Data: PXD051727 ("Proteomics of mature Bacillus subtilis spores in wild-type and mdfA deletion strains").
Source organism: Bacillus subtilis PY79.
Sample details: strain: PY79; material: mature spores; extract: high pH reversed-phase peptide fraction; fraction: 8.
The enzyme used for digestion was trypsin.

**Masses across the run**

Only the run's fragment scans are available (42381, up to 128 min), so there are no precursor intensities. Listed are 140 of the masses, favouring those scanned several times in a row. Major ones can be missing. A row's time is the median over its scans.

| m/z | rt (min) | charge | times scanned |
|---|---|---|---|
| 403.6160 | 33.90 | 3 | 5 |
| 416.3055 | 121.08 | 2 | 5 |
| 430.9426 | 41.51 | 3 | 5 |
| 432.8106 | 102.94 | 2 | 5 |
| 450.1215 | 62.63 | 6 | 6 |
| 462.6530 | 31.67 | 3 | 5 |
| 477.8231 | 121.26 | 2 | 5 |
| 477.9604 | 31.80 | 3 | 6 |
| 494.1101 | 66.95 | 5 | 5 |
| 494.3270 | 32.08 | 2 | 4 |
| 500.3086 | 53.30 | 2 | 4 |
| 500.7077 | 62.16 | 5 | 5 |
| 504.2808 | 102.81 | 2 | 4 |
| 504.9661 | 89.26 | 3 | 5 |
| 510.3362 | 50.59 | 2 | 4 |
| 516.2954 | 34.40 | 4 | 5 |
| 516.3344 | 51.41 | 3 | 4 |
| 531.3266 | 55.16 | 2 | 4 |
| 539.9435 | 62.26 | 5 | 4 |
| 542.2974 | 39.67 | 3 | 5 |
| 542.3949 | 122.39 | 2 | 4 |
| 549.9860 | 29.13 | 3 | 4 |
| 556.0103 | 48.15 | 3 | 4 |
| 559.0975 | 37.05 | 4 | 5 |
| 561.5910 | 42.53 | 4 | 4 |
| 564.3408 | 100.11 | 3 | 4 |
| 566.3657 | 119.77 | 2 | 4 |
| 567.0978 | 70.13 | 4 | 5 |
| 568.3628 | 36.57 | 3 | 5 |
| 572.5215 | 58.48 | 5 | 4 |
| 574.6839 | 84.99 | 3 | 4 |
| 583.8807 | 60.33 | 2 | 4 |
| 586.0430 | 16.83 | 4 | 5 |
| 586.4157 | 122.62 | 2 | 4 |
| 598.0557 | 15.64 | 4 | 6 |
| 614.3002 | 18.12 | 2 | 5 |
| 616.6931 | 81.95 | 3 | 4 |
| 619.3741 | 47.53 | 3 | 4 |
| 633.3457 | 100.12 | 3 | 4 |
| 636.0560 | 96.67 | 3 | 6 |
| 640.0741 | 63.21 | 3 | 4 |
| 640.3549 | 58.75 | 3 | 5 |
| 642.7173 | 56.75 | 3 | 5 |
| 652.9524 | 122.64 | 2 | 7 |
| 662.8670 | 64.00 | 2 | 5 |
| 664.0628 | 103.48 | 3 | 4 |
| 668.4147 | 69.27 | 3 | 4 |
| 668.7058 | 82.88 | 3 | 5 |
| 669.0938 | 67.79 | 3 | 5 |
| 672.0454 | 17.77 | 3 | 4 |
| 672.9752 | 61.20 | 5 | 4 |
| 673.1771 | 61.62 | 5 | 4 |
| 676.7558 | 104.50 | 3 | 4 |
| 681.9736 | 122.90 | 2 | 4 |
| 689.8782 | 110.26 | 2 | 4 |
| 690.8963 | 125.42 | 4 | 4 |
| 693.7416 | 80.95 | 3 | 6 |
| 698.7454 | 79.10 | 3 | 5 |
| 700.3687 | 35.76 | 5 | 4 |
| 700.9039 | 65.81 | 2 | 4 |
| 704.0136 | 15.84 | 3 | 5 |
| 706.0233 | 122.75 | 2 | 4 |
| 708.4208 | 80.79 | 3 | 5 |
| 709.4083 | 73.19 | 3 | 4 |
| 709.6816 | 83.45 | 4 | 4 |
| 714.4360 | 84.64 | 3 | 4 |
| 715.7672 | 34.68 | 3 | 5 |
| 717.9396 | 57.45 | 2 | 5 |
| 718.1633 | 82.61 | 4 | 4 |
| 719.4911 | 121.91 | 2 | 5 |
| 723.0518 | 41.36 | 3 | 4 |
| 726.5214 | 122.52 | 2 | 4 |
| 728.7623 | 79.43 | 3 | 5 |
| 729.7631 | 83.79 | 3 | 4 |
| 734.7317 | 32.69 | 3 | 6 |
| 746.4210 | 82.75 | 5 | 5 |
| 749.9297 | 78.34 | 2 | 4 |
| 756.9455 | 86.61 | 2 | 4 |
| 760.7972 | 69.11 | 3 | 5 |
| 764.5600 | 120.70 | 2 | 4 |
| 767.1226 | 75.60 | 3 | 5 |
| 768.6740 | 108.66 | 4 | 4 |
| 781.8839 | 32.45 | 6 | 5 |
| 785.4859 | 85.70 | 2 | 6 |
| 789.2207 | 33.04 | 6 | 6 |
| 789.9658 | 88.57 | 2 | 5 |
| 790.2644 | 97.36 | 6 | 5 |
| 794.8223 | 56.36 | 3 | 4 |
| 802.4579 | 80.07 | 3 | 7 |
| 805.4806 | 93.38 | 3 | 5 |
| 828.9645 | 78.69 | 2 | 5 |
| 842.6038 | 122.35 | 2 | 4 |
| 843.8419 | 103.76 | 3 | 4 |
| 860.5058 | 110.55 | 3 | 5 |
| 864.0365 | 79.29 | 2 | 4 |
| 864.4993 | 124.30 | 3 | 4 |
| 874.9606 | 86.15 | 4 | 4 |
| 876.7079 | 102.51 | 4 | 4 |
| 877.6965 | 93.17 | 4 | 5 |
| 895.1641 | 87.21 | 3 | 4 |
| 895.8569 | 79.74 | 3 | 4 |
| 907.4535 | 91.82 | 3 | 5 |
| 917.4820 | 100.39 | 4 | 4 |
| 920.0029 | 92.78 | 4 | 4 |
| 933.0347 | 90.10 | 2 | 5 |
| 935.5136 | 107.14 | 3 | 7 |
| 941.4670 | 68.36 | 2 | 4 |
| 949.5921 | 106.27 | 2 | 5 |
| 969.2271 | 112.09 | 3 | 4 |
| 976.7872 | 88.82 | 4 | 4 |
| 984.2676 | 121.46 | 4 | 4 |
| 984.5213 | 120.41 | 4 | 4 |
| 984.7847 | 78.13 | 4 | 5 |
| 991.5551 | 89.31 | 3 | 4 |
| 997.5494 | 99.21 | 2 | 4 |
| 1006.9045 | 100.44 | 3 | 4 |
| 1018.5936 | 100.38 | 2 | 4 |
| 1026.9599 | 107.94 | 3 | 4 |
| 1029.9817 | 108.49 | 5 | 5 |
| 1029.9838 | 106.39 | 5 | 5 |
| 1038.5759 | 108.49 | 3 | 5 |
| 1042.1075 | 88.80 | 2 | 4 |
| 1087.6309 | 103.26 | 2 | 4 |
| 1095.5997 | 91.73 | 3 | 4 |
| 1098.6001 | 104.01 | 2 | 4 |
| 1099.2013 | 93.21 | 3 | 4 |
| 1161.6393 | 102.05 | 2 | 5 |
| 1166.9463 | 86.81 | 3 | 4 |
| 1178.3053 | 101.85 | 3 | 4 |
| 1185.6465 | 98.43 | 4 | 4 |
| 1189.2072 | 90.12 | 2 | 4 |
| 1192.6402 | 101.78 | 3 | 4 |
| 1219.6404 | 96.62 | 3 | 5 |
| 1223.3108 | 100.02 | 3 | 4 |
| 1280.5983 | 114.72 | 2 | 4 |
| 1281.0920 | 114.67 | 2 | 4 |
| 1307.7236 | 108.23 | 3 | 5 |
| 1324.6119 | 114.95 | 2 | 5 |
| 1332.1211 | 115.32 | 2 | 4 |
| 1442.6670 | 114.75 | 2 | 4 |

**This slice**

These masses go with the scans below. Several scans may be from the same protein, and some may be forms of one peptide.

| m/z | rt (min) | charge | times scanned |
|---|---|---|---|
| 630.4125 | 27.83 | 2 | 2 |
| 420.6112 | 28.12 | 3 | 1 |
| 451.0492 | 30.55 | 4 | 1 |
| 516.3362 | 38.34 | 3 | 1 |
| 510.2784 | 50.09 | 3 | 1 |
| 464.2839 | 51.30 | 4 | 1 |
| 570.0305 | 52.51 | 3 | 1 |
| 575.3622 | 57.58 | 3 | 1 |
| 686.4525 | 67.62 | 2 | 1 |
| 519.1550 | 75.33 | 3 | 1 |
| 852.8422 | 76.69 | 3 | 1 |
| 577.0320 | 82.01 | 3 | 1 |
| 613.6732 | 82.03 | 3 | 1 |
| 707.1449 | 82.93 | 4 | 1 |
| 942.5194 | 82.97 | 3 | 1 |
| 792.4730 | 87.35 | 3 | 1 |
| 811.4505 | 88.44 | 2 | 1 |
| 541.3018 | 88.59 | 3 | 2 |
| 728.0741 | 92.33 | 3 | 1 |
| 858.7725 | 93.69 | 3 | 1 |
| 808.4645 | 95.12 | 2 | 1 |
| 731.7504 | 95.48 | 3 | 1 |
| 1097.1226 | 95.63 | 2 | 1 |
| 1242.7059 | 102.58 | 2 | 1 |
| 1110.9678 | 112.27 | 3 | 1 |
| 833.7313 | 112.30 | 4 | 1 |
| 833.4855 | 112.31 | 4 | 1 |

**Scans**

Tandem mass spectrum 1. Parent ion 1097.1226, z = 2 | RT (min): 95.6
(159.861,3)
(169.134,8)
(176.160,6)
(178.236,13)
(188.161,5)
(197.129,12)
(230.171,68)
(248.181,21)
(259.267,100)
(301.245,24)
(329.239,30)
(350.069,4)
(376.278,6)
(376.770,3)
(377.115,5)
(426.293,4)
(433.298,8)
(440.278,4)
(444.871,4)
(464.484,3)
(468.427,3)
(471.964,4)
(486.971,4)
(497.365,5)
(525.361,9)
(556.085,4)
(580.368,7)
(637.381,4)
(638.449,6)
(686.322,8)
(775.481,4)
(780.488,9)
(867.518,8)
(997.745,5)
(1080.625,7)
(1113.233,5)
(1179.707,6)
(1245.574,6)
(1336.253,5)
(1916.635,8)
Annotation:
230.171: cleaved tag
301.245: a1
329.239: b1
376.278: y1
377.115: int C[Carbamidomethyl]TD
426.293: b2
433.298: y2
497.365: a3
525.361: b3
580.368: y3
638.449: b4
686.322: int PVIC[Carbamidomethyl]TD
780.488: y5
867.518: y6
1080.625: y9
1179.707: y10
Possible peptides:
1. [TMT6plex]-VPVIC[Carbamidomethyl]TDVGGVSSLFGK[TMT6plex] [very strong]
From: Putative teichuronic acid biosynthesis glycosyltransferase TuaC (tuaC, O32272)

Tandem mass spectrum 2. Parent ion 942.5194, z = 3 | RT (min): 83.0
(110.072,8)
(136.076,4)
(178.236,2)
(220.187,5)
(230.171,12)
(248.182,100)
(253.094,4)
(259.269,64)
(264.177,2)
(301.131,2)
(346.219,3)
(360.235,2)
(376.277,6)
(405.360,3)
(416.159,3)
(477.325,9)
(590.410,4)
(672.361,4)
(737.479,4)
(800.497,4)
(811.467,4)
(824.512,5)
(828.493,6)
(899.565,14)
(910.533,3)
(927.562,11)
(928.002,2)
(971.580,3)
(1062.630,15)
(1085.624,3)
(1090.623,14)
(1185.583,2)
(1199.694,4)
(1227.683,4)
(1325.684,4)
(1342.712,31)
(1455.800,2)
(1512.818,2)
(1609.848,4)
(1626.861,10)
Annotation:
110.072: immonium H
136.076: immonium Y
230.171: cleaved tag
360.235: y4-18^2
376.277: y1
416.159: int YHD
477.325: y2
590.410: y3
737.479: y4
800.497: a7
811.467: b7-17
824.512: y5
828.493: b7
899.565: a8
910.533: b8-17
927.562: b8
971.580: y6
1062.630: a9
1085.624: y7
1090.623: b9
1199.694: a10
1227.683: b10
1325.684: b11-17
1342.712: b11
1455.800: b12
1512.818: b13
1609.848: b14-17
1626.861: b14
Possible peptides:
1. [TMT6plex]-RLSGGGAVYHDLGNLNFSFITK[TMT6plex] picked at isotope +1 [weak]
2. [TMT6plex]-RLSGGGAVYHDLGNLN[Deamidated]FSFITK[TMT6plex] [very weak]
3. [TMT6plex]-RLSGGGAVYHDLGN[Deamidated]LNFSFITK[TMT6plex] [very weak]
The 1 Da shift has two readings: isotope or deamidation.
From: Lipoate-protein ligase LplJ (lplJ, O07608)

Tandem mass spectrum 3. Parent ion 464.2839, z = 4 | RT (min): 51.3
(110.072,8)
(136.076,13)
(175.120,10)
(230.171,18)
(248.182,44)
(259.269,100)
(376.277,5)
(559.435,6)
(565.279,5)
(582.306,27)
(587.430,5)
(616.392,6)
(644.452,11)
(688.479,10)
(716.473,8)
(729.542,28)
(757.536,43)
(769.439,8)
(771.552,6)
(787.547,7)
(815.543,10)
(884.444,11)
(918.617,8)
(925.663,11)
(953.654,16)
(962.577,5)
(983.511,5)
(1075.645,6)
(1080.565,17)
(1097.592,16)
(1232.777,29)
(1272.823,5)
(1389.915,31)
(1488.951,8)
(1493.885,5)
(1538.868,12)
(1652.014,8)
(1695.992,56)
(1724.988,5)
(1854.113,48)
Annotation:
136.076: immonium Y
175.120: y1
230.171: cleaved tag
559.435: a1
565.279: y4-17
582.306: y4
587.430: b1
644.452: b2
729.542: a3
757.536: b3
884.444: y6-17
925.663: a5
953.654: b5
983.511: y7-17
1080.565: y8-17
1097.592: y8
1272.823: b7
1854.113: parent
Possible peptides:
1. [TMT6plex]-K[TMT6plex]GIPVYRPFYR [very strong]
From: Putative teichuronic acid biosynthesis glycosyltransferase TuaC (tuaC, O32272)

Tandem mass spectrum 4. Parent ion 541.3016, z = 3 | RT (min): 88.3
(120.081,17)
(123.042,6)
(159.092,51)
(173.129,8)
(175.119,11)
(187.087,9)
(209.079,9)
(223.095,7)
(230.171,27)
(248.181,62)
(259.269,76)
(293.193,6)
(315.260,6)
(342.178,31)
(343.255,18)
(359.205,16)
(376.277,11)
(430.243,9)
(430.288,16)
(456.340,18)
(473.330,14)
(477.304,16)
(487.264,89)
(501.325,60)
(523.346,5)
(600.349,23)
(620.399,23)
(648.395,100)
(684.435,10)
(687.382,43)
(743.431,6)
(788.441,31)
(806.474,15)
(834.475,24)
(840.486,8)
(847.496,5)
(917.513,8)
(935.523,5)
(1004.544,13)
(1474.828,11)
Annotation:
120.081: immonium F
159.092: immonium W
175.119: y1
230.171: cleaved tag
315.260: a1
342.178: y3-17
343.255: b1
359.205: y3
430.243: y4
430.288: b2
473.330: a3
487.264: y5
501.325: b3
600.349: y6
620.399: a4
648.395: b4
687.382: y7
806.474: a5
834.475: b5
917.513: b6-18
935.523: b6
1004.544: b7-18
Possible peptides:
1. [TMT6plex]-LSAFWTSLGAPSR [very strong]
From: Probable NADH-dependent butanol dehydrogenase 2 (yugK, O05240)

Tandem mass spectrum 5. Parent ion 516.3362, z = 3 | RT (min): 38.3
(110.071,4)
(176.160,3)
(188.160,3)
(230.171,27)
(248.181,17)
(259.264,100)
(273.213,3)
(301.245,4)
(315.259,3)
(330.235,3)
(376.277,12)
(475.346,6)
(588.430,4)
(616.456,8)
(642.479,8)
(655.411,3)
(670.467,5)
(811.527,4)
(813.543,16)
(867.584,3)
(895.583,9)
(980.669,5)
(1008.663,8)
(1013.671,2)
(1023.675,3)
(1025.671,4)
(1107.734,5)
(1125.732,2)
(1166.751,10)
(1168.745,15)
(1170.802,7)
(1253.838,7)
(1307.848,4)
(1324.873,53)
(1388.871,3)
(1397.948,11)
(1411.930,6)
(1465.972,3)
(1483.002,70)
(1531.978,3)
Annotation:
230.171: cleaved tag
376.277: y1
475.346: y2
588.430: y3
670.467: b2-64
813.543: y5
895.583: b4-64
1008.663: b5-64
1107.734: b6-64
1170.802: y6
Possible peptides:
1. [TMT6plex]-M[Oxidation]K[TMT6plex]PQLVK[TMT6plex] [strong]
From: Penicillin-binding protein 2A (pbpA, P54488)

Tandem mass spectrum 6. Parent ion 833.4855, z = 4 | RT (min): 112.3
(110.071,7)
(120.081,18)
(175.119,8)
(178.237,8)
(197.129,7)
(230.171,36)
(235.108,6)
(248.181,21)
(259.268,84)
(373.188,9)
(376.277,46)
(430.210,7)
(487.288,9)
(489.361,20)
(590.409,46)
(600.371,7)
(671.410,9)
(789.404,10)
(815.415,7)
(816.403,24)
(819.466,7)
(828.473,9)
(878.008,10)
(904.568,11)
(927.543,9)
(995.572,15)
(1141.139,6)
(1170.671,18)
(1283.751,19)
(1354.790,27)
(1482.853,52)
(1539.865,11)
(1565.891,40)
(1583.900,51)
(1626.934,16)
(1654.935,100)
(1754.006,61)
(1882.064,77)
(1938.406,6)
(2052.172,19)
Annotation:
120.081: immonium F
230.171: cleaved tag
235.108: int FS
376.277: y1
489.361: y2
590.409: y3
819.466: b14-17^2
904.568: y6
927.543: b7-17
1170.671: b9
1283.751: b10
1354.790: b11
1482.853: b12
1565.891: b13-18
1583.900: b13
1626.934: a14
1654.935: b14
1754.006: b15
1882.064: b16
2052.172: b18
Possible peptides:
1. [TMT6plex]-STLSGIRPEIAQTAVQLGIDFSNITIK[TMT6plex] [strong]
From: RsbT co-antagonist protein RsbRB (rsbRB, O34860)

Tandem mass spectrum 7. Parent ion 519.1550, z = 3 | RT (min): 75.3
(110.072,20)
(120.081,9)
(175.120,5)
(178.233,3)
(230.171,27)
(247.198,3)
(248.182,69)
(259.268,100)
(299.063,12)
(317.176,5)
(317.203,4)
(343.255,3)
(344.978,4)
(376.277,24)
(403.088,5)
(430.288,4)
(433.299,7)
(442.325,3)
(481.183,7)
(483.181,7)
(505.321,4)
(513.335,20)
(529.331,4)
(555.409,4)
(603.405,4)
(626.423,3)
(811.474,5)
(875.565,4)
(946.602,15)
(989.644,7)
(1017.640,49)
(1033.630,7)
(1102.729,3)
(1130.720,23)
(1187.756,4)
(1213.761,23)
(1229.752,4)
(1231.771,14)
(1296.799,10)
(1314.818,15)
Annotation: none made
Possible peptides: no reliable match

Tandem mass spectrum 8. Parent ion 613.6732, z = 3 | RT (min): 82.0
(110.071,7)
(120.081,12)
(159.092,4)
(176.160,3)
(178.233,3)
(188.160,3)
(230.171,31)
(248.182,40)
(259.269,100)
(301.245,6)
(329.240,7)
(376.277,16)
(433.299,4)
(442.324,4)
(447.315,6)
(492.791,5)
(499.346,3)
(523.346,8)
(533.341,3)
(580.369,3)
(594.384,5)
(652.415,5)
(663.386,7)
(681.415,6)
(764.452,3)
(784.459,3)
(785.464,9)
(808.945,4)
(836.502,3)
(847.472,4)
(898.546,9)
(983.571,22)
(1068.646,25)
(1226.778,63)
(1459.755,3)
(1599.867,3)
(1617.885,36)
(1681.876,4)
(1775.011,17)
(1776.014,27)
Annotation:
120.081: immonium F
230.171: cleaved tag
376.277: y1
523.346: y2
533.341: b2
594.384: y3
652.415: a3
663.386: b3-17
681.415: y4
764.452: y5-64
847.472: b5-17
Possible peptides:
1. [TMT6plex]-FRFPSFM[Oxidation]SAFK[TMT6plex] [strong]
From: Ribonucleoside-diphosphate reductase subunit alpha (nrdE, P50620) (or a close relative)

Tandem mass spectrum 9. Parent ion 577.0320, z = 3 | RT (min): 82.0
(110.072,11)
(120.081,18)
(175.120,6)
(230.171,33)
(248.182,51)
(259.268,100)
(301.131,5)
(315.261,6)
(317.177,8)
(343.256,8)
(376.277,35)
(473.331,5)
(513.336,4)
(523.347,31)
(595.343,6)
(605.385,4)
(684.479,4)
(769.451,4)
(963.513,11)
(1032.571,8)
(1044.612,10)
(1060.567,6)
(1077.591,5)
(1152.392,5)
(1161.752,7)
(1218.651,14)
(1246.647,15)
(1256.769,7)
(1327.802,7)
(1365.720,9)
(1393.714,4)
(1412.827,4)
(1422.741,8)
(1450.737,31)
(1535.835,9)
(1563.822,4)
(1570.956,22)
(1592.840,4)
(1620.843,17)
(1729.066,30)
Annotation:
175.120: y1
230.171: cleaved tag
315.261: a1
343.256: b1
684.479: y6
1044.612: b5
1256.769: b7
1327.802: b8
Possible peptides:
1. [TMT6plex]-LNK[TMT6plex]DDVLAILR picked at isotope +1 [moderate]
From: Probable NADH-dependent butanol dehydrogenase 2 (yugK, O05240), if the peptide is right

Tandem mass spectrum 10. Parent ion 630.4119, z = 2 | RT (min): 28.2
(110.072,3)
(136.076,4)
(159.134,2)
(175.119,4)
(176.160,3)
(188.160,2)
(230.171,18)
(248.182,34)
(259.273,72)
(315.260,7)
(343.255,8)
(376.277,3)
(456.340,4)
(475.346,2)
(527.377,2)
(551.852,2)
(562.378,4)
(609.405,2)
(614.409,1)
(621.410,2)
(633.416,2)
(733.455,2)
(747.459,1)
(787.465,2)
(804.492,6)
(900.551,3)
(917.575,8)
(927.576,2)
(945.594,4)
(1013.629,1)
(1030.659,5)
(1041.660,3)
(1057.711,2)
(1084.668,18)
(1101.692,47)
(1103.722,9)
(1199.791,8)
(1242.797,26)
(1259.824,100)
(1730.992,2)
Annotation:
175.119: y1
230.171: cleaved tag
315.260: a1
343.255: b1
456.340: b2
527.377: b3
614.409: b4
621.410: parent-18^2
733.455: y4
787.465: y5-17
804.492: y5
900.551: y6-17
917.575: y6
1259.824: parent
Possible peptides:
1. [TMT6plex]-LIASNK[TMT6plex]R [strong]
From: Uncharacterized protein YpzF (ypzF, C0H443)

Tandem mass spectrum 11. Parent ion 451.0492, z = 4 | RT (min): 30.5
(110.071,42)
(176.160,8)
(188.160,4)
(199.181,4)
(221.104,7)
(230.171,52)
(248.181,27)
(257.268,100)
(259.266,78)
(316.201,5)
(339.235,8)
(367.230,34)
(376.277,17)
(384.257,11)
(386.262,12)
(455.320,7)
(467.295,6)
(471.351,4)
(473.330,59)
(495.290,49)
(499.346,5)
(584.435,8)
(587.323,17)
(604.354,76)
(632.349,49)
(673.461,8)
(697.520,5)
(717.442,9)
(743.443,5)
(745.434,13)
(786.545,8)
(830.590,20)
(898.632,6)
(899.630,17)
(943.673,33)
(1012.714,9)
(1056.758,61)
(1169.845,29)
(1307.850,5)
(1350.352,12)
Annotation:
110.071: immonium H
230.171: cleaved tag
339.235: a1
367.230: b1
376.277: y1
455.320: y2-18
467.295: a2
471.351: int IK[TMT6plex]
473.330: y2
495.290: b2
584.435: int LIK[TMT6plex]
604.354: a3
632.349: b3
697.520: int LLIK[TMT6plex]
717.442: a4
745.434: b4
830.590: y3
943.673: y4
1056.758: y5
1169.845: y6
Possible peptides:
1. [TMT6plex]-HQHLLIK[TMT6plex]PK[TMT6plex] [very strong]
From: Putative teichuronic acid biosynthesis glycosyltransferase TuaC (tuaC, O32272)

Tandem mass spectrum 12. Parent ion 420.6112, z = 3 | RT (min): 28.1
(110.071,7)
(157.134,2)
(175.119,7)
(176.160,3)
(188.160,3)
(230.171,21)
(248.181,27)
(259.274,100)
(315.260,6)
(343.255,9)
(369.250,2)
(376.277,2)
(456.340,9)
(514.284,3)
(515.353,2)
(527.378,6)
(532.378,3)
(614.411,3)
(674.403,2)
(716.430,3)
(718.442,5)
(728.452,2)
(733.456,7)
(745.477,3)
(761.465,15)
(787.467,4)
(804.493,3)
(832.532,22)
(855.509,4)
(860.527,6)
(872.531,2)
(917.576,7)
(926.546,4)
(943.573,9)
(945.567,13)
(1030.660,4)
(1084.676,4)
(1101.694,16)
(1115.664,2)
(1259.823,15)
The same neutral mass as scan 10, in a different charge state and at about the same time. The peaks in common include that scan's b1, b2, b3, b4, y1, y4, y5 and y6.
Annotation:
175.119: y1
230.171: cleaved tag
315.260: a1
343.255: b1
456.340: b2
515.353: y2-17
527.378: b3
532.378: y2
614.411: b4
716.430: y4-17
728.452: b5
733.456: y4
787.467: y5-17
804.493: y5
917.576: y6
1259.823: parent
Possible peptides:
1. [TMT6plex]-LIASNK[TMT6plex]R [very strong]
From: Uncharacterized protein YpzF (ypzF, C0H443)

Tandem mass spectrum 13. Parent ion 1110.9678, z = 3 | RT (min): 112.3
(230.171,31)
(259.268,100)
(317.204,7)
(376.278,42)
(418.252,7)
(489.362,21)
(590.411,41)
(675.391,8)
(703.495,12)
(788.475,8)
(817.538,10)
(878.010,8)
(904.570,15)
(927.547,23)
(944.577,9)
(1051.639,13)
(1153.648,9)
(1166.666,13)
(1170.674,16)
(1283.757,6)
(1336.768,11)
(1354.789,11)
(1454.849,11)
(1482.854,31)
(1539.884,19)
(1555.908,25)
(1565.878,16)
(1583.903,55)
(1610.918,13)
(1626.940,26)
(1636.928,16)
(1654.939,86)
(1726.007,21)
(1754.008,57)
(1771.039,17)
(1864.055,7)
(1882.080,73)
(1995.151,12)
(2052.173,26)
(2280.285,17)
Same neutral mass as scan 6, in a different charge state and at about the same time. Shared peaks include scan 6's b14, b15, b16, b18, y1, y2, y3 and y6.
Annotation:
230.171: cleaved tag
317.204: b1
376.278: y1
418.252: b2
489.362: y2
590.411: y3
675.391: b5
703.495: y4
788.475: b6
817.538: y5
904.570: y6
927.547: b7-17
944.577: b7
1051.639: y7
1153.648: b9-17
1166.666: y8
1170.674: b9
1283.757: b10
1336.768: y10
1354.789: b11
1482.854: b12
1555.908: a13
1565.878: b13-18
1583.903: b13
1626.940: a14
1636.928: b14-18
1654.939: b14
1726.007: a15
1754.008: b15
1864.055: b16-18
1882.080: b16
1995.151: b17
2052.173: b18
2280.285: b20
Possible peptides:
1. [TMT6plex]-STLSGIRPEIAQTAVQLGIDFSNITIK[TMT6plex] [very strong]
From: RsbT co-antagonist protein RsbRB (rsbRB, O34860)

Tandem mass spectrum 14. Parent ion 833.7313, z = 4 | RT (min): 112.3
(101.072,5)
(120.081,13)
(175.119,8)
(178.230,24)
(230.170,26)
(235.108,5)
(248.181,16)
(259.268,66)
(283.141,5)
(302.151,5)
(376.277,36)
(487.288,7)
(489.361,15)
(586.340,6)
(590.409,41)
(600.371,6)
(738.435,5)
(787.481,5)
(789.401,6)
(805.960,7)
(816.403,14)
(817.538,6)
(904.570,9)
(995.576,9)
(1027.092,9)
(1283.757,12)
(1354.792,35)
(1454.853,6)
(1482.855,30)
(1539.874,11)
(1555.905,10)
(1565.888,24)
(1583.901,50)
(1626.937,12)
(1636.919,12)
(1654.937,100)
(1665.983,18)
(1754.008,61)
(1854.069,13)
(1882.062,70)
Annotation:
101.072: immonium Q
120.081: immonium F
230.170: cleaved tag
235.108: int FS
376.277: y1
489.361: y2
590.409: y3
817.538: y5
904.570: y6
1283.757: b10
1354.792: b11
1454.853: a12
1482.855: b12
1555.905: a13
1565.888: b13-18
1583.901: b13
1626.937: a14
1636.919: b14-18
1654.937: b14
1754.008: b15
1854.069: a16
1882.062: b16
Possible peptides:
1. [TMT6plex]-STLSGIRPEIAQTAVQLGIDFSNITIK[TMT6plex] picked at isotope +1 [strong]
From: RsbT co-antagonist protein RsbRB (rsbRB, O34860)

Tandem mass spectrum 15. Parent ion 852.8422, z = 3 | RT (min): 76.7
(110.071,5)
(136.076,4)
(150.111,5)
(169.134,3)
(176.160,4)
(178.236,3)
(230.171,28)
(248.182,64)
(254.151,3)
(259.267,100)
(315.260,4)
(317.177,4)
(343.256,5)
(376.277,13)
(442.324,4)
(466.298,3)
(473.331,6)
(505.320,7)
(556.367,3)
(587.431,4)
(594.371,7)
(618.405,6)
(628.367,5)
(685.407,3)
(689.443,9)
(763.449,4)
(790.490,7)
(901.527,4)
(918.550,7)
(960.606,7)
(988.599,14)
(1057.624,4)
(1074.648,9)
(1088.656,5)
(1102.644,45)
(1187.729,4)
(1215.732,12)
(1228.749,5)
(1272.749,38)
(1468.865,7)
Annotation:
230.171: cleaved tag
254.151: int GPV
376.277: y1
505.320: y2
587.431: b1
594.371: y9^2
618.405: y3
628.367: b7-17^2
685.407: b8^2
689.443: y4
763.449: b10^2
790.490: y5
901.527: y6-17
918.550: y6
960.606: a4
988.599: b4
1074.648: a5
1088.656: y8
1102.644: b5
1187.729: y9
1215.732: b6
1272.749: b7
1468.865: b9
Possible peptides:
1. [TMT6plex]-K[TMT6plex]SWQNLGPVGIQTALEK[TMT6plex] [very strong]
From: Penicillin-binding protein 2A (pbpA, P54488)

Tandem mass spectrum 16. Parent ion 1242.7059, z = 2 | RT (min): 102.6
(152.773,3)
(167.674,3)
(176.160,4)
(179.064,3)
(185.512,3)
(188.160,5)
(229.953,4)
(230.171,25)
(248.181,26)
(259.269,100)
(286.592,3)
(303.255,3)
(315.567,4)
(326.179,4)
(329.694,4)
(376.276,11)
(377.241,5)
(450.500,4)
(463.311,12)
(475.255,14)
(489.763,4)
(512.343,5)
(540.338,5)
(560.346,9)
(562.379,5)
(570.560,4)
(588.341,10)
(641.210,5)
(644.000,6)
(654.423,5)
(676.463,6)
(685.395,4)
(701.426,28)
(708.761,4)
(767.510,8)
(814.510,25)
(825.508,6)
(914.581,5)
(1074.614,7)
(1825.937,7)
Annotation:
230.171: cleaved tag
376.276: y1
463.311: y2
475.255: b2
560.346: a3
562.379: y3
588.341: b3
701.426: b4
814.510: b5
Possible peptides:
1. [TMT6plex]-MNILLVC[Carbamidomethyl]AAGM[Oxidation]STSLLVSK[TMT6plex] picked at isotope +2 [strong]
From: Lichenan-specific phosphotransferase enzyme IIB component (licB, P46318)

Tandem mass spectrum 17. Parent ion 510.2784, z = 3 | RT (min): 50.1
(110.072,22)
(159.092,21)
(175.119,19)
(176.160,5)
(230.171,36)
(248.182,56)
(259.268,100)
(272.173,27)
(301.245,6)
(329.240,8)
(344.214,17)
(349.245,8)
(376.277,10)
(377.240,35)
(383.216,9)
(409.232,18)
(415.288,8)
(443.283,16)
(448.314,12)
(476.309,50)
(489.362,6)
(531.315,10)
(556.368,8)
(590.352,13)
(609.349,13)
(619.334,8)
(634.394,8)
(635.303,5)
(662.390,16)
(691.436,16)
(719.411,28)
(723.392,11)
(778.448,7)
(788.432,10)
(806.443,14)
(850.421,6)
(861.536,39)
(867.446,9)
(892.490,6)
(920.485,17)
Annotation:
110.072: immonium H
159.092: immonium W
175.119: y1
230.171: cleaved tag
272.173: y2
349.245: a1
377.240: b1
409.232: y3
448.314: a2
476.309: b2
609.349: y5
634.394: a3
662.390: b3
719.411: b4
723.392: y6
778.448: a5
788.432: b5-18
806.443: b5
850.421: y8-17
867.446: y8
892.490: a6
920.485: b6
Possible peptides:
1. [TMT6plex]-FVWGSNVTHPR [very strong]
From: Probable NADH-dependent butanol dehydrogenase 2 (yugK, O05240)

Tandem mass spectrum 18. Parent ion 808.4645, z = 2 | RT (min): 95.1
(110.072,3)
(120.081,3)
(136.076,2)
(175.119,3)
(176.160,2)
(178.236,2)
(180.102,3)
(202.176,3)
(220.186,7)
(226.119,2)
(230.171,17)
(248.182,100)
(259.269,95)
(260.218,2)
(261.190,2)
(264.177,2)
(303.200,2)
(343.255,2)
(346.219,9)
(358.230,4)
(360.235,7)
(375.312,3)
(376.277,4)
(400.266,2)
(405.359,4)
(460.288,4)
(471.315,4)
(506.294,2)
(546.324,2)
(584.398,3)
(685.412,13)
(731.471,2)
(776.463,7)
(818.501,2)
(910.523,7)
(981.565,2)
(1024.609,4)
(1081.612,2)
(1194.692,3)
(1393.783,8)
Annotation:
120.081: immonium F
136.076: immonium Y
175.119: y1
230.171: cleaved tag
358.230: b1
471.315: b2
584.398: b3
731.471: b4
776.463: parent-64^2
818.501: b5
981.565: b6
1081.612: y9-64
1194.692: y10-64
Possible peptides:
1. [TMT6plex]-QLLFSYISM[Oxidation]IR [moderate]
From: 8-amino-7-oxononanoate synthase 2 (bioF, P53556), if the peptide is right

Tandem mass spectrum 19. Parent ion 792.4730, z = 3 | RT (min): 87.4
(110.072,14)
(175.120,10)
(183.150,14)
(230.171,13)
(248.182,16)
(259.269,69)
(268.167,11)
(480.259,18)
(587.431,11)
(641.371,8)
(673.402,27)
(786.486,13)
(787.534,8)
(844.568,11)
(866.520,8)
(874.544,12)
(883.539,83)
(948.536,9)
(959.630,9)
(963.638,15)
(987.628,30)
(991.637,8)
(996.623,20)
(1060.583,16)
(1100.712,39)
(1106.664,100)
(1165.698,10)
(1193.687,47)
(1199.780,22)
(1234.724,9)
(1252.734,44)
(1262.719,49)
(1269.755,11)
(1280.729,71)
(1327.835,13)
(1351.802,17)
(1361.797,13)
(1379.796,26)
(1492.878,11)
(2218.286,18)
Annotation:
175.120: y1
230.171: cleaved tag
268.167: int PIG
587.431: b1
673.402: y6
786.486: y7
844.568: b4
866.520: y8-17
883.539: y8
963.638: a5
991.637: b5
996.623: y9
1106.664: b6
1165.698: y11-17
1193.687: b7
1252.734: y12-17
1262.719: b8-18
1269.755: y12
1280.729: b8
1351.802: a9
1361.797: b9-18
1379.796: b9
1492.878: b10
Possible peptides:
1. [TMT6plex]-K[TMT6plex]LSGFDSSVLPIGIQLSR [very strong]
From: Putative teichuronic acid biosynthesis glycosyltransferase TuaC (tuaC, O32272)

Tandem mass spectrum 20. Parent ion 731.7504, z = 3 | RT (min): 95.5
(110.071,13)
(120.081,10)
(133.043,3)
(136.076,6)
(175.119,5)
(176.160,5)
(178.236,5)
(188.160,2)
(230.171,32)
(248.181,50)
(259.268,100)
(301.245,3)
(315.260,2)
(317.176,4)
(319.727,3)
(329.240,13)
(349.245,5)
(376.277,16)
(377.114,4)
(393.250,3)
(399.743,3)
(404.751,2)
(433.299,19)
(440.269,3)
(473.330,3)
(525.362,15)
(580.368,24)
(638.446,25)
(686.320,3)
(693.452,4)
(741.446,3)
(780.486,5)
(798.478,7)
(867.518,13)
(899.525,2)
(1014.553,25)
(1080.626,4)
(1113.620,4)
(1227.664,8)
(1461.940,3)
Same neutral mass as scan 1, in a different charge state and at about the same time. Recurring here: scan 1's b3, b4, y1, y2, y3, y5, y6 and y9.
Annotation:
120.081: immonium F
133.043: immonium C(cam)
230.171: cleaved tag
301.245: a1
329.240: b1
376.277: y1
377.114: int C[Carbamidomethyl]TD
433.299: y2
525.362: b3
580.368: y3
638.446: b4
686.320: int PVIC[Carbamidomethyl]TD
693.452: y4
780.486: y5
798.478: b5
867.518: y6
899.525: b6
1014.553: b7
1080.626: y9
1113.620: b8
1227.664: b10
Possible peptides:
1. [TMT6plex]-VPVIC[Carbamidomethyl]TDVGGVSSLFGK[TMT6plex] [very strong]
From: Putative teichuronic acid biosynthesis glycosyltransferase TuaC (tuaC, O32272)

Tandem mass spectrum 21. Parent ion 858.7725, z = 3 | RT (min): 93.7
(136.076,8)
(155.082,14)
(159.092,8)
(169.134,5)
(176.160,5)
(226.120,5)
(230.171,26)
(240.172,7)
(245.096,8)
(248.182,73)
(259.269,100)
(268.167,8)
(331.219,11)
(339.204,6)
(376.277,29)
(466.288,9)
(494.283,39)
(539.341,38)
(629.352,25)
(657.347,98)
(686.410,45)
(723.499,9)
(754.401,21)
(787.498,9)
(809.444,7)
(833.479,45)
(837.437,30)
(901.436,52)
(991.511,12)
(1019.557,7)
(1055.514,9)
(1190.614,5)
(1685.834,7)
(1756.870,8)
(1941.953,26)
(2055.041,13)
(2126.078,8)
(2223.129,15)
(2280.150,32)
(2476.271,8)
Annotation:
136.076: immonium Y
155.082: int PG
159.092: immonium W
230.171: cleaved tag
245.096: int PM[Oxidation]
268.167: int PGL
331.219: b1
339.204: int PGLA
376.277: y1
466.288: a2
494.283: b2
539.341: y2
629.352: a3
657.347: b3
686.410: y3
754.401: b4
833.479: y4
837.437: b5-64
901.436: b5
991.511: b7-64
1019.557: y5
1055.514: b7
Possible peptides:
1. [TMT6plex]-TYYPM[Oxidation]PGLASNNWFFYK[TMT6plex] picked at isotope +1 [moderate]
2. [TMT6plex]-TYYPM[Oxidation]PGLASN[Deamidated]NWFFYK[TMT6plex] [very weak]
3. [TMT6plex]-TYYPM[Oxidation]PGLASNN[Deamidated]WFFYK[TMT6plex] [very weak]
The 1 Da shift has two readings: isotope or deamidation.
From: Ribonucleoside-diphosphate reductase subunit alpha (nrdE, P50620)

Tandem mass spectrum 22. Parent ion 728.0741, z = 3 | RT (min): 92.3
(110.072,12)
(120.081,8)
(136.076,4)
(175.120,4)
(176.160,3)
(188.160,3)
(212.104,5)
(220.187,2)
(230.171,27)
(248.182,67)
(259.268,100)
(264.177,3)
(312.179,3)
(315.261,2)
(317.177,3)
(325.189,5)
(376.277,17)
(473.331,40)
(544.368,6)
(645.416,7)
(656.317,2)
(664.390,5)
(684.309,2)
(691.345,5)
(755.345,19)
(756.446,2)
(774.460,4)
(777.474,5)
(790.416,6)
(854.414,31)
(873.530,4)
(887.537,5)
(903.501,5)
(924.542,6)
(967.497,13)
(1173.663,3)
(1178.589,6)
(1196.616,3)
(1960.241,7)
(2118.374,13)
Annotation:
120.081: immonium F
230.171: cleaved tag
264.177: y3-17^2
376.277: y1
473.331: y2
544.368: y3
645.416: y4
656.317: a3
684.309: b3
691.345: b4-64
755.345: b4
756.446: y5-18
774.460: y5
790.416: b5-64
854.414: b5
887.537: y6
903.501: y14^2
967.497: b6
1178.589: b8-18
1196.616: b8
Possible peptides:
1. [TMT6plex]-M[Oxidation]C[Carbamidomethyl]FAVLQTVIETAPK[TMT6plex] [very strong]
From: Probable NADH-dependent butanol dehydrogenase 2 (yugK, O05240)

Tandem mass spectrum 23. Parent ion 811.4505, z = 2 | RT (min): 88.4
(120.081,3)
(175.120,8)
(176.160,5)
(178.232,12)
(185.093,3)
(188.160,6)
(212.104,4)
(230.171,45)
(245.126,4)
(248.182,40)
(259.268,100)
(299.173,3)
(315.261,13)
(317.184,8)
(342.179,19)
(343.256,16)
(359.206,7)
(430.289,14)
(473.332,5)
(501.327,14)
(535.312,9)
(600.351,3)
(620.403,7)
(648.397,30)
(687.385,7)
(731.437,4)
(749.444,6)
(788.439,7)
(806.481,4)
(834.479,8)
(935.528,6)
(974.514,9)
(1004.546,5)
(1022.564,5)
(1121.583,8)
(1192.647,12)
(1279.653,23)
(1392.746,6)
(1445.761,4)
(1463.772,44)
The same neutral mass as scan 4, at another charge and at about the same time. Recurring here: that scan's b3, b4, b5, b6, y1, y3, y6 and y7.
Annotation:
120.081: immonium F
175.120: y1
185.093: int PS
230.171: cleaved tag
245.126: y2-17
315.261: a1
342.179: y3-17
343.256: b1
359.206: y3
430.289: b2
473.332: a3
501.327: b3
600.351: y6
620.403: a4
648.397: b4
687.385: y7
788.439: y8
806.481: a5
834.479: b5
935.528: b6
974.514: y9
1004.546: b7-18
1022.564: b7
1121.583: y10
1279.653: y12
Possible peptides:
1. [TMT6plex]-LSAFWTSLGAPSR [very strong]
From: Probable NADH-dependent butanol dehydrogenase 2 (yugK, O05240)

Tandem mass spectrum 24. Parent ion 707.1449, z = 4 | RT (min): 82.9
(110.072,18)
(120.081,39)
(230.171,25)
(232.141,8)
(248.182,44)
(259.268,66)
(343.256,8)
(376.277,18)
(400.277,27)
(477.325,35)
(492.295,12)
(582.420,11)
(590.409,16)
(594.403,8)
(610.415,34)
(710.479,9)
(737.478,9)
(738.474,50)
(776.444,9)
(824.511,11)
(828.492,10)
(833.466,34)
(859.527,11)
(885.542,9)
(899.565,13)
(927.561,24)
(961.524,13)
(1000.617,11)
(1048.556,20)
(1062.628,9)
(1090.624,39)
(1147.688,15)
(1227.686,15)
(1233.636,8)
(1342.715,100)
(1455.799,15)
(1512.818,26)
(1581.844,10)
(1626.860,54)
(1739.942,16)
Annotation:
110.072: immonium H
120.081: immonium F
230.171: cleaved tag
376.277: y1
477.325: y2
590.409: y3
737.478: y4
824.511: y5
828.492: b7
899.565: a8
927.561: b8
1062.628: a9
1090.624: b9
1227.686: b10
1342.715: b11
1455.799: b12
1512.818: b13
1626.860: b14
1739.942: b15
Possible peptides:
1. [TMT6plex]-RLSGGGAVYHDLGNLNFSFITK[TMT6plex] picked at isotope +1 [very strong]
From: Lipoate-protein ligase LplJ (lplJ, O07608)

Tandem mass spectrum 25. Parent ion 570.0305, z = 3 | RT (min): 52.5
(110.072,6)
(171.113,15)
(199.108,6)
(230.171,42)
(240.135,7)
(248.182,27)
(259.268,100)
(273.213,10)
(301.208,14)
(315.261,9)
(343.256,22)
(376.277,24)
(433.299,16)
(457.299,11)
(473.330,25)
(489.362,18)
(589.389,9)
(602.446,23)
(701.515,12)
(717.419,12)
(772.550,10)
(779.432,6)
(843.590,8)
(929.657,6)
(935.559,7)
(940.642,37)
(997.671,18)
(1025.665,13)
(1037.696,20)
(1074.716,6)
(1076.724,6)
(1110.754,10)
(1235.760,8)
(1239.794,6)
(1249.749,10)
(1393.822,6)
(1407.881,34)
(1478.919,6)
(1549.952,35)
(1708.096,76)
Annotation:
230.171: cleaved tag
273.213: a1
301.208: b1
376.277: y1
473.330: y2
779.432: b5
929.657: y4
1076.724: y5
1235.760: b7
1239.794: y6
1407.881: y8
Possible peptides:
1. [TMT6plex]-APAYFVK[TMT6plex]PK[TMT6plex] [very strong]
From: Putative hydrolase YtaP (ytaP, O34973)

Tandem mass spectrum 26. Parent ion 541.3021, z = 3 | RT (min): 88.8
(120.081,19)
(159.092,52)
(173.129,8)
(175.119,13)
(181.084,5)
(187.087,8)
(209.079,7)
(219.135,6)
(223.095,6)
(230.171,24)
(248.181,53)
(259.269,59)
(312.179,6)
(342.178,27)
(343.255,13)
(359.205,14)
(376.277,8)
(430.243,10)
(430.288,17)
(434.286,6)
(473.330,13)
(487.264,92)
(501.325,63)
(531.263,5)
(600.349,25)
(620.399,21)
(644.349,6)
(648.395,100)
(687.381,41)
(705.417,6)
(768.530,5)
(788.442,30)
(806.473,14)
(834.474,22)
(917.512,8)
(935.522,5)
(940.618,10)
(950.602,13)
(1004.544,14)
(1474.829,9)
Same precursor as scan 4. Recurring here: that scan's b5, b6, y1, y3, y4, y5, y6 and y7.
Annotation:
120.081: immonium F
159.092: immonium W
175.119: y1
230.171: cleaved tag
342.178: y3-17
343.255: b1
359.205: y3
430.243: y4
430.288: b2
473.330: a3
487.264: y5
501.325: b3
600.349: y6
620.399: a4
648.395: b4
687.381: y7
806.473: a5
834.474: b5
917.512: b6-18
935.522: b6
1004.544: b7-18
Possible peptides:
1. [TMT6plex]-LSAFWTSLGAPSR [very strong]
From: Probable NADH-dependent butanol dehydrogenase 2 (yugK, O05240)

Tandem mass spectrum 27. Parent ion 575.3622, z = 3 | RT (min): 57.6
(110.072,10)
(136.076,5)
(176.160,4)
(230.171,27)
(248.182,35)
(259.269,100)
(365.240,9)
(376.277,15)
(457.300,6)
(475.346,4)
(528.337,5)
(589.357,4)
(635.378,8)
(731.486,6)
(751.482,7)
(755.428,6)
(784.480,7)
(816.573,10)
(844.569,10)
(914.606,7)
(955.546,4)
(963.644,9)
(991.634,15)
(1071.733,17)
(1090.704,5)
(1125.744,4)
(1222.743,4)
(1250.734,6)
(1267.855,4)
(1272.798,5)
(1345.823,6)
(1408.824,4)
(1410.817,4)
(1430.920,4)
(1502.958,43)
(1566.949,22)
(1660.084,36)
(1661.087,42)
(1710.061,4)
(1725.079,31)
Annotation:
136.076: immonium Y
230.171: cleaved tag
365.240: a1
376.277: y1
589.357: b3-64
1071.733: y5
1267.855: y7-64
Possible peptides:
1. [TMT6plex]-YM[Oxidation]LPQLK[TMT6plex]K[TMT6plex] [very weak]
2. [TMT6plex]-NLK[TMT6plex]NGYTVK[TMT6plex] [very weak]
More than one sequence is compatible with the scan.
From: Lichenan-specific phosphotransferase enzyme IIB component (licB, P46318), if the peptide is right

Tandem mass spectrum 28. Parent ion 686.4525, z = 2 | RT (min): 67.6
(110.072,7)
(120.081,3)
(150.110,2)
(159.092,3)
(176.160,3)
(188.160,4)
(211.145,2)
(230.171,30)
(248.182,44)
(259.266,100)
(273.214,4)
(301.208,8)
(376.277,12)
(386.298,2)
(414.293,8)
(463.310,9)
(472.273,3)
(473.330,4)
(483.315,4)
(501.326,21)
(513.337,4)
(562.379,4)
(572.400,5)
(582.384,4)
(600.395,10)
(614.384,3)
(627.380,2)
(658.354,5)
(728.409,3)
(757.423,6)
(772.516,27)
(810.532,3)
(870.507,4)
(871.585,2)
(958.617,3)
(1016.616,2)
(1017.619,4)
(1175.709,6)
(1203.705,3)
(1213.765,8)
Annotation:
230.171: cleaved tag
273.214: a1
301.208: b1
376.277: y1
386.298: a2
414.293: b2
463.310: y2
473.330: a3
483.315: b3-18
501.326: b3
562.379: y3
572.400: a4
582.384: b4-18
600.395: b4
772.516: y5
810.532: b6
871.585: y6
958.617: y7
Possible peptides:
1. [TMT6plex]-ALSVPLVSK[TMT6plex] [very strong]
From: tRNA(Met) cytidine acetate ligase (tmcAL, O34513)

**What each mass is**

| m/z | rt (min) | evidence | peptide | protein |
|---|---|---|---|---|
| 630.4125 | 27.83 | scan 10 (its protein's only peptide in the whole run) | [TMT6plex]-LIASNK[TMT6plex]R | ypzF (rests on one peptide) |
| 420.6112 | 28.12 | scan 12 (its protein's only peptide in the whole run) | [TMT6plex]-LIASNK[TMT6plex]R | ypzF (rests on one peptide) |
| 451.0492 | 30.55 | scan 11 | [TMT6plex]-HQHLLIK[TMT6plex]PK[TMT6plex] | tuaC |
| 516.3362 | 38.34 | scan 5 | [TMT6plex]-M[Oxidation]K[TMT6plex]PQLVK[TMT6plex] | pbpA |
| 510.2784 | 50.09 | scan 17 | [TMT6plex]-FVWGSNVTHPR | yugK |
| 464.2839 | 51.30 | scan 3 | [TMT6plex]-K[TMT6plex]GIPVYRPFYR | tuaC |
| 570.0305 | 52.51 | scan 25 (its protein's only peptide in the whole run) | [TMT6plex]-APAYFVK[TMT6plex]PK[TMT6plex] | ytaP (rests on one peptide) |
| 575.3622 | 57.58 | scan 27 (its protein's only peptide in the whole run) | [TMT6plex]-YM[Oxidation]LPQLK[TMT6plex]K[TMT6plex] (only a guess) | licB, if the peptide is right (rests on one peptide) |
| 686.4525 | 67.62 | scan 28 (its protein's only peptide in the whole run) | [TMT6plex]-ALSVPLVSK[TMT6plex] | tmcAL (rests on one peptide) |
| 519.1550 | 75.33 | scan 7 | no label | - |
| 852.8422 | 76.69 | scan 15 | [TMT6plex]-K[TMT6plex]SWQNLGPVGIQTALEK[TMT6plex] | pbpA |
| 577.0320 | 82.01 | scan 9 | [TMT6plex]-LNK[TMT6plex]DDVLAILR picked at isotope +1 (uncertain) | yugK, if the peptide is right |
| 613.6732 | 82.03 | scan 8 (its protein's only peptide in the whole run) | [TMT6plex]-FRFPSFM[Oxidation]SAFK[TMT6plex] | nrdE (or a close relative) (rests on one peptide) |
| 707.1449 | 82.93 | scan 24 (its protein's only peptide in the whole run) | [TMT6plex]-RLSGGGAVYHDLGNLNFSFITK[TMT6plex] picked at isotope +1 | lplJ (rests on one peptide) |
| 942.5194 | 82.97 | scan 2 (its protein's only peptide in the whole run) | [TMT6plex]-RLSGGGAVYHDLGNLNFSFITK[TMT6plex] picked at isotope +1 (uncertain) | lplJ (rests on one peptide) |
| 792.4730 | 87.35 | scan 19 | [TMT6plex]-K[TMT6plex]LSGFDSSVLPIGIQLSR | tuaC |
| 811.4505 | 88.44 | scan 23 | [TMT6plex]-LSAFWTSLGAPSR | yugK |
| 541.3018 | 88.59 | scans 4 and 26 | [TMT6plex]-LSAFWTSLGAPSR | yugK |
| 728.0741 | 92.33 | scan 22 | [TMT6plex]-M[Oxidation]C[Carbamidomethyl]FAVLQTVIETAPK[TMT6plex] | yugK |
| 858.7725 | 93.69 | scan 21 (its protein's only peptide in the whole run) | [TMT6plex]-TYYPM[Oxidation]PGLASNNWFFYK[TMT6plex] picked at isotope +1 (uncertain) | nrdE (rests on one peptide) |
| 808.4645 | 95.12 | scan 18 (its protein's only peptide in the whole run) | [TMT6plex]-QLLFSYISM[Oxidation]IR (uncertain) | bioF, if the peptide is right (rests on one peptide) |
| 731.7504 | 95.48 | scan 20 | [TMT6plex]-VPVIC[Carbamidomethyl]TDVGGVSSLFGK[TMT6plex] | tuaC |
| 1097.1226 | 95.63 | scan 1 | [TMT6plex]-VPVIC[Carbamidomethyl]TDVGGVSSLFGK[TMT6plex] | tuaC |
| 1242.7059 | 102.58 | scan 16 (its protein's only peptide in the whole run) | [TMT6plex]-MNILLVC[Carbamidomethyl]AAGM[Oxidation]STSLLVSK[TMT6plex] picked at isotope +2 | licB (rests on one peptide) |
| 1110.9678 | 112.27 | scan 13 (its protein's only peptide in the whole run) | [TMT6plex]-STLSGIRPEIAQTAVQLGIDFSNITIK[TMT6plex] | rsbRB (rests on one peptide) |
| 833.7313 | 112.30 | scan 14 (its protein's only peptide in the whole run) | [TMT6plex]-STLSGIRPEIAQTAVQLGIDFSNITIK[TMT6plex] picked at isotope +1 | rsbRB (rests on one peptide) |
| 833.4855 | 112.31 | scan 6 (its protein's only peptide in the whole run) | [TMT6plex]-STLSGIRPEIAQTAVQLGIDFSNITIK[TMT6plex] | rsbRB (rests on one peptide) |

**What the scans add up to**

- Scans 1, 3, 11, 19 and 20: 4 peptides of Putative teichuronic acid biosynthesis glycosyltransferase TuaC (tuaC, O32272). These scans cover residues 69-79, 181-198 and 309-334 of its 389 residues.
- Scans 4, 17, 22, 23 and 26: 3 peptides of Probable NADH-dependent butanol dehydrogenase 2 (yugK, O05240). These scans cover residues 161-171, 216-230 and 332-344 of its 390 residues. Scan 9 may belong here too.
- Scans 5 and 15: 2 peptides of Penicillin-binding protein 2A (pbpA, P54488). These scans cover residues 434-450 and 548-554 of its 716 residues.
- Scans 8 and 21: 2 peptides of Ribonucleoside-diphosphate reductase subunit alpha (nrdE, P50620). These scans cover residues 89-99 and 611-627 of its 700 residues. 1 of the peptides could also come from a close relative.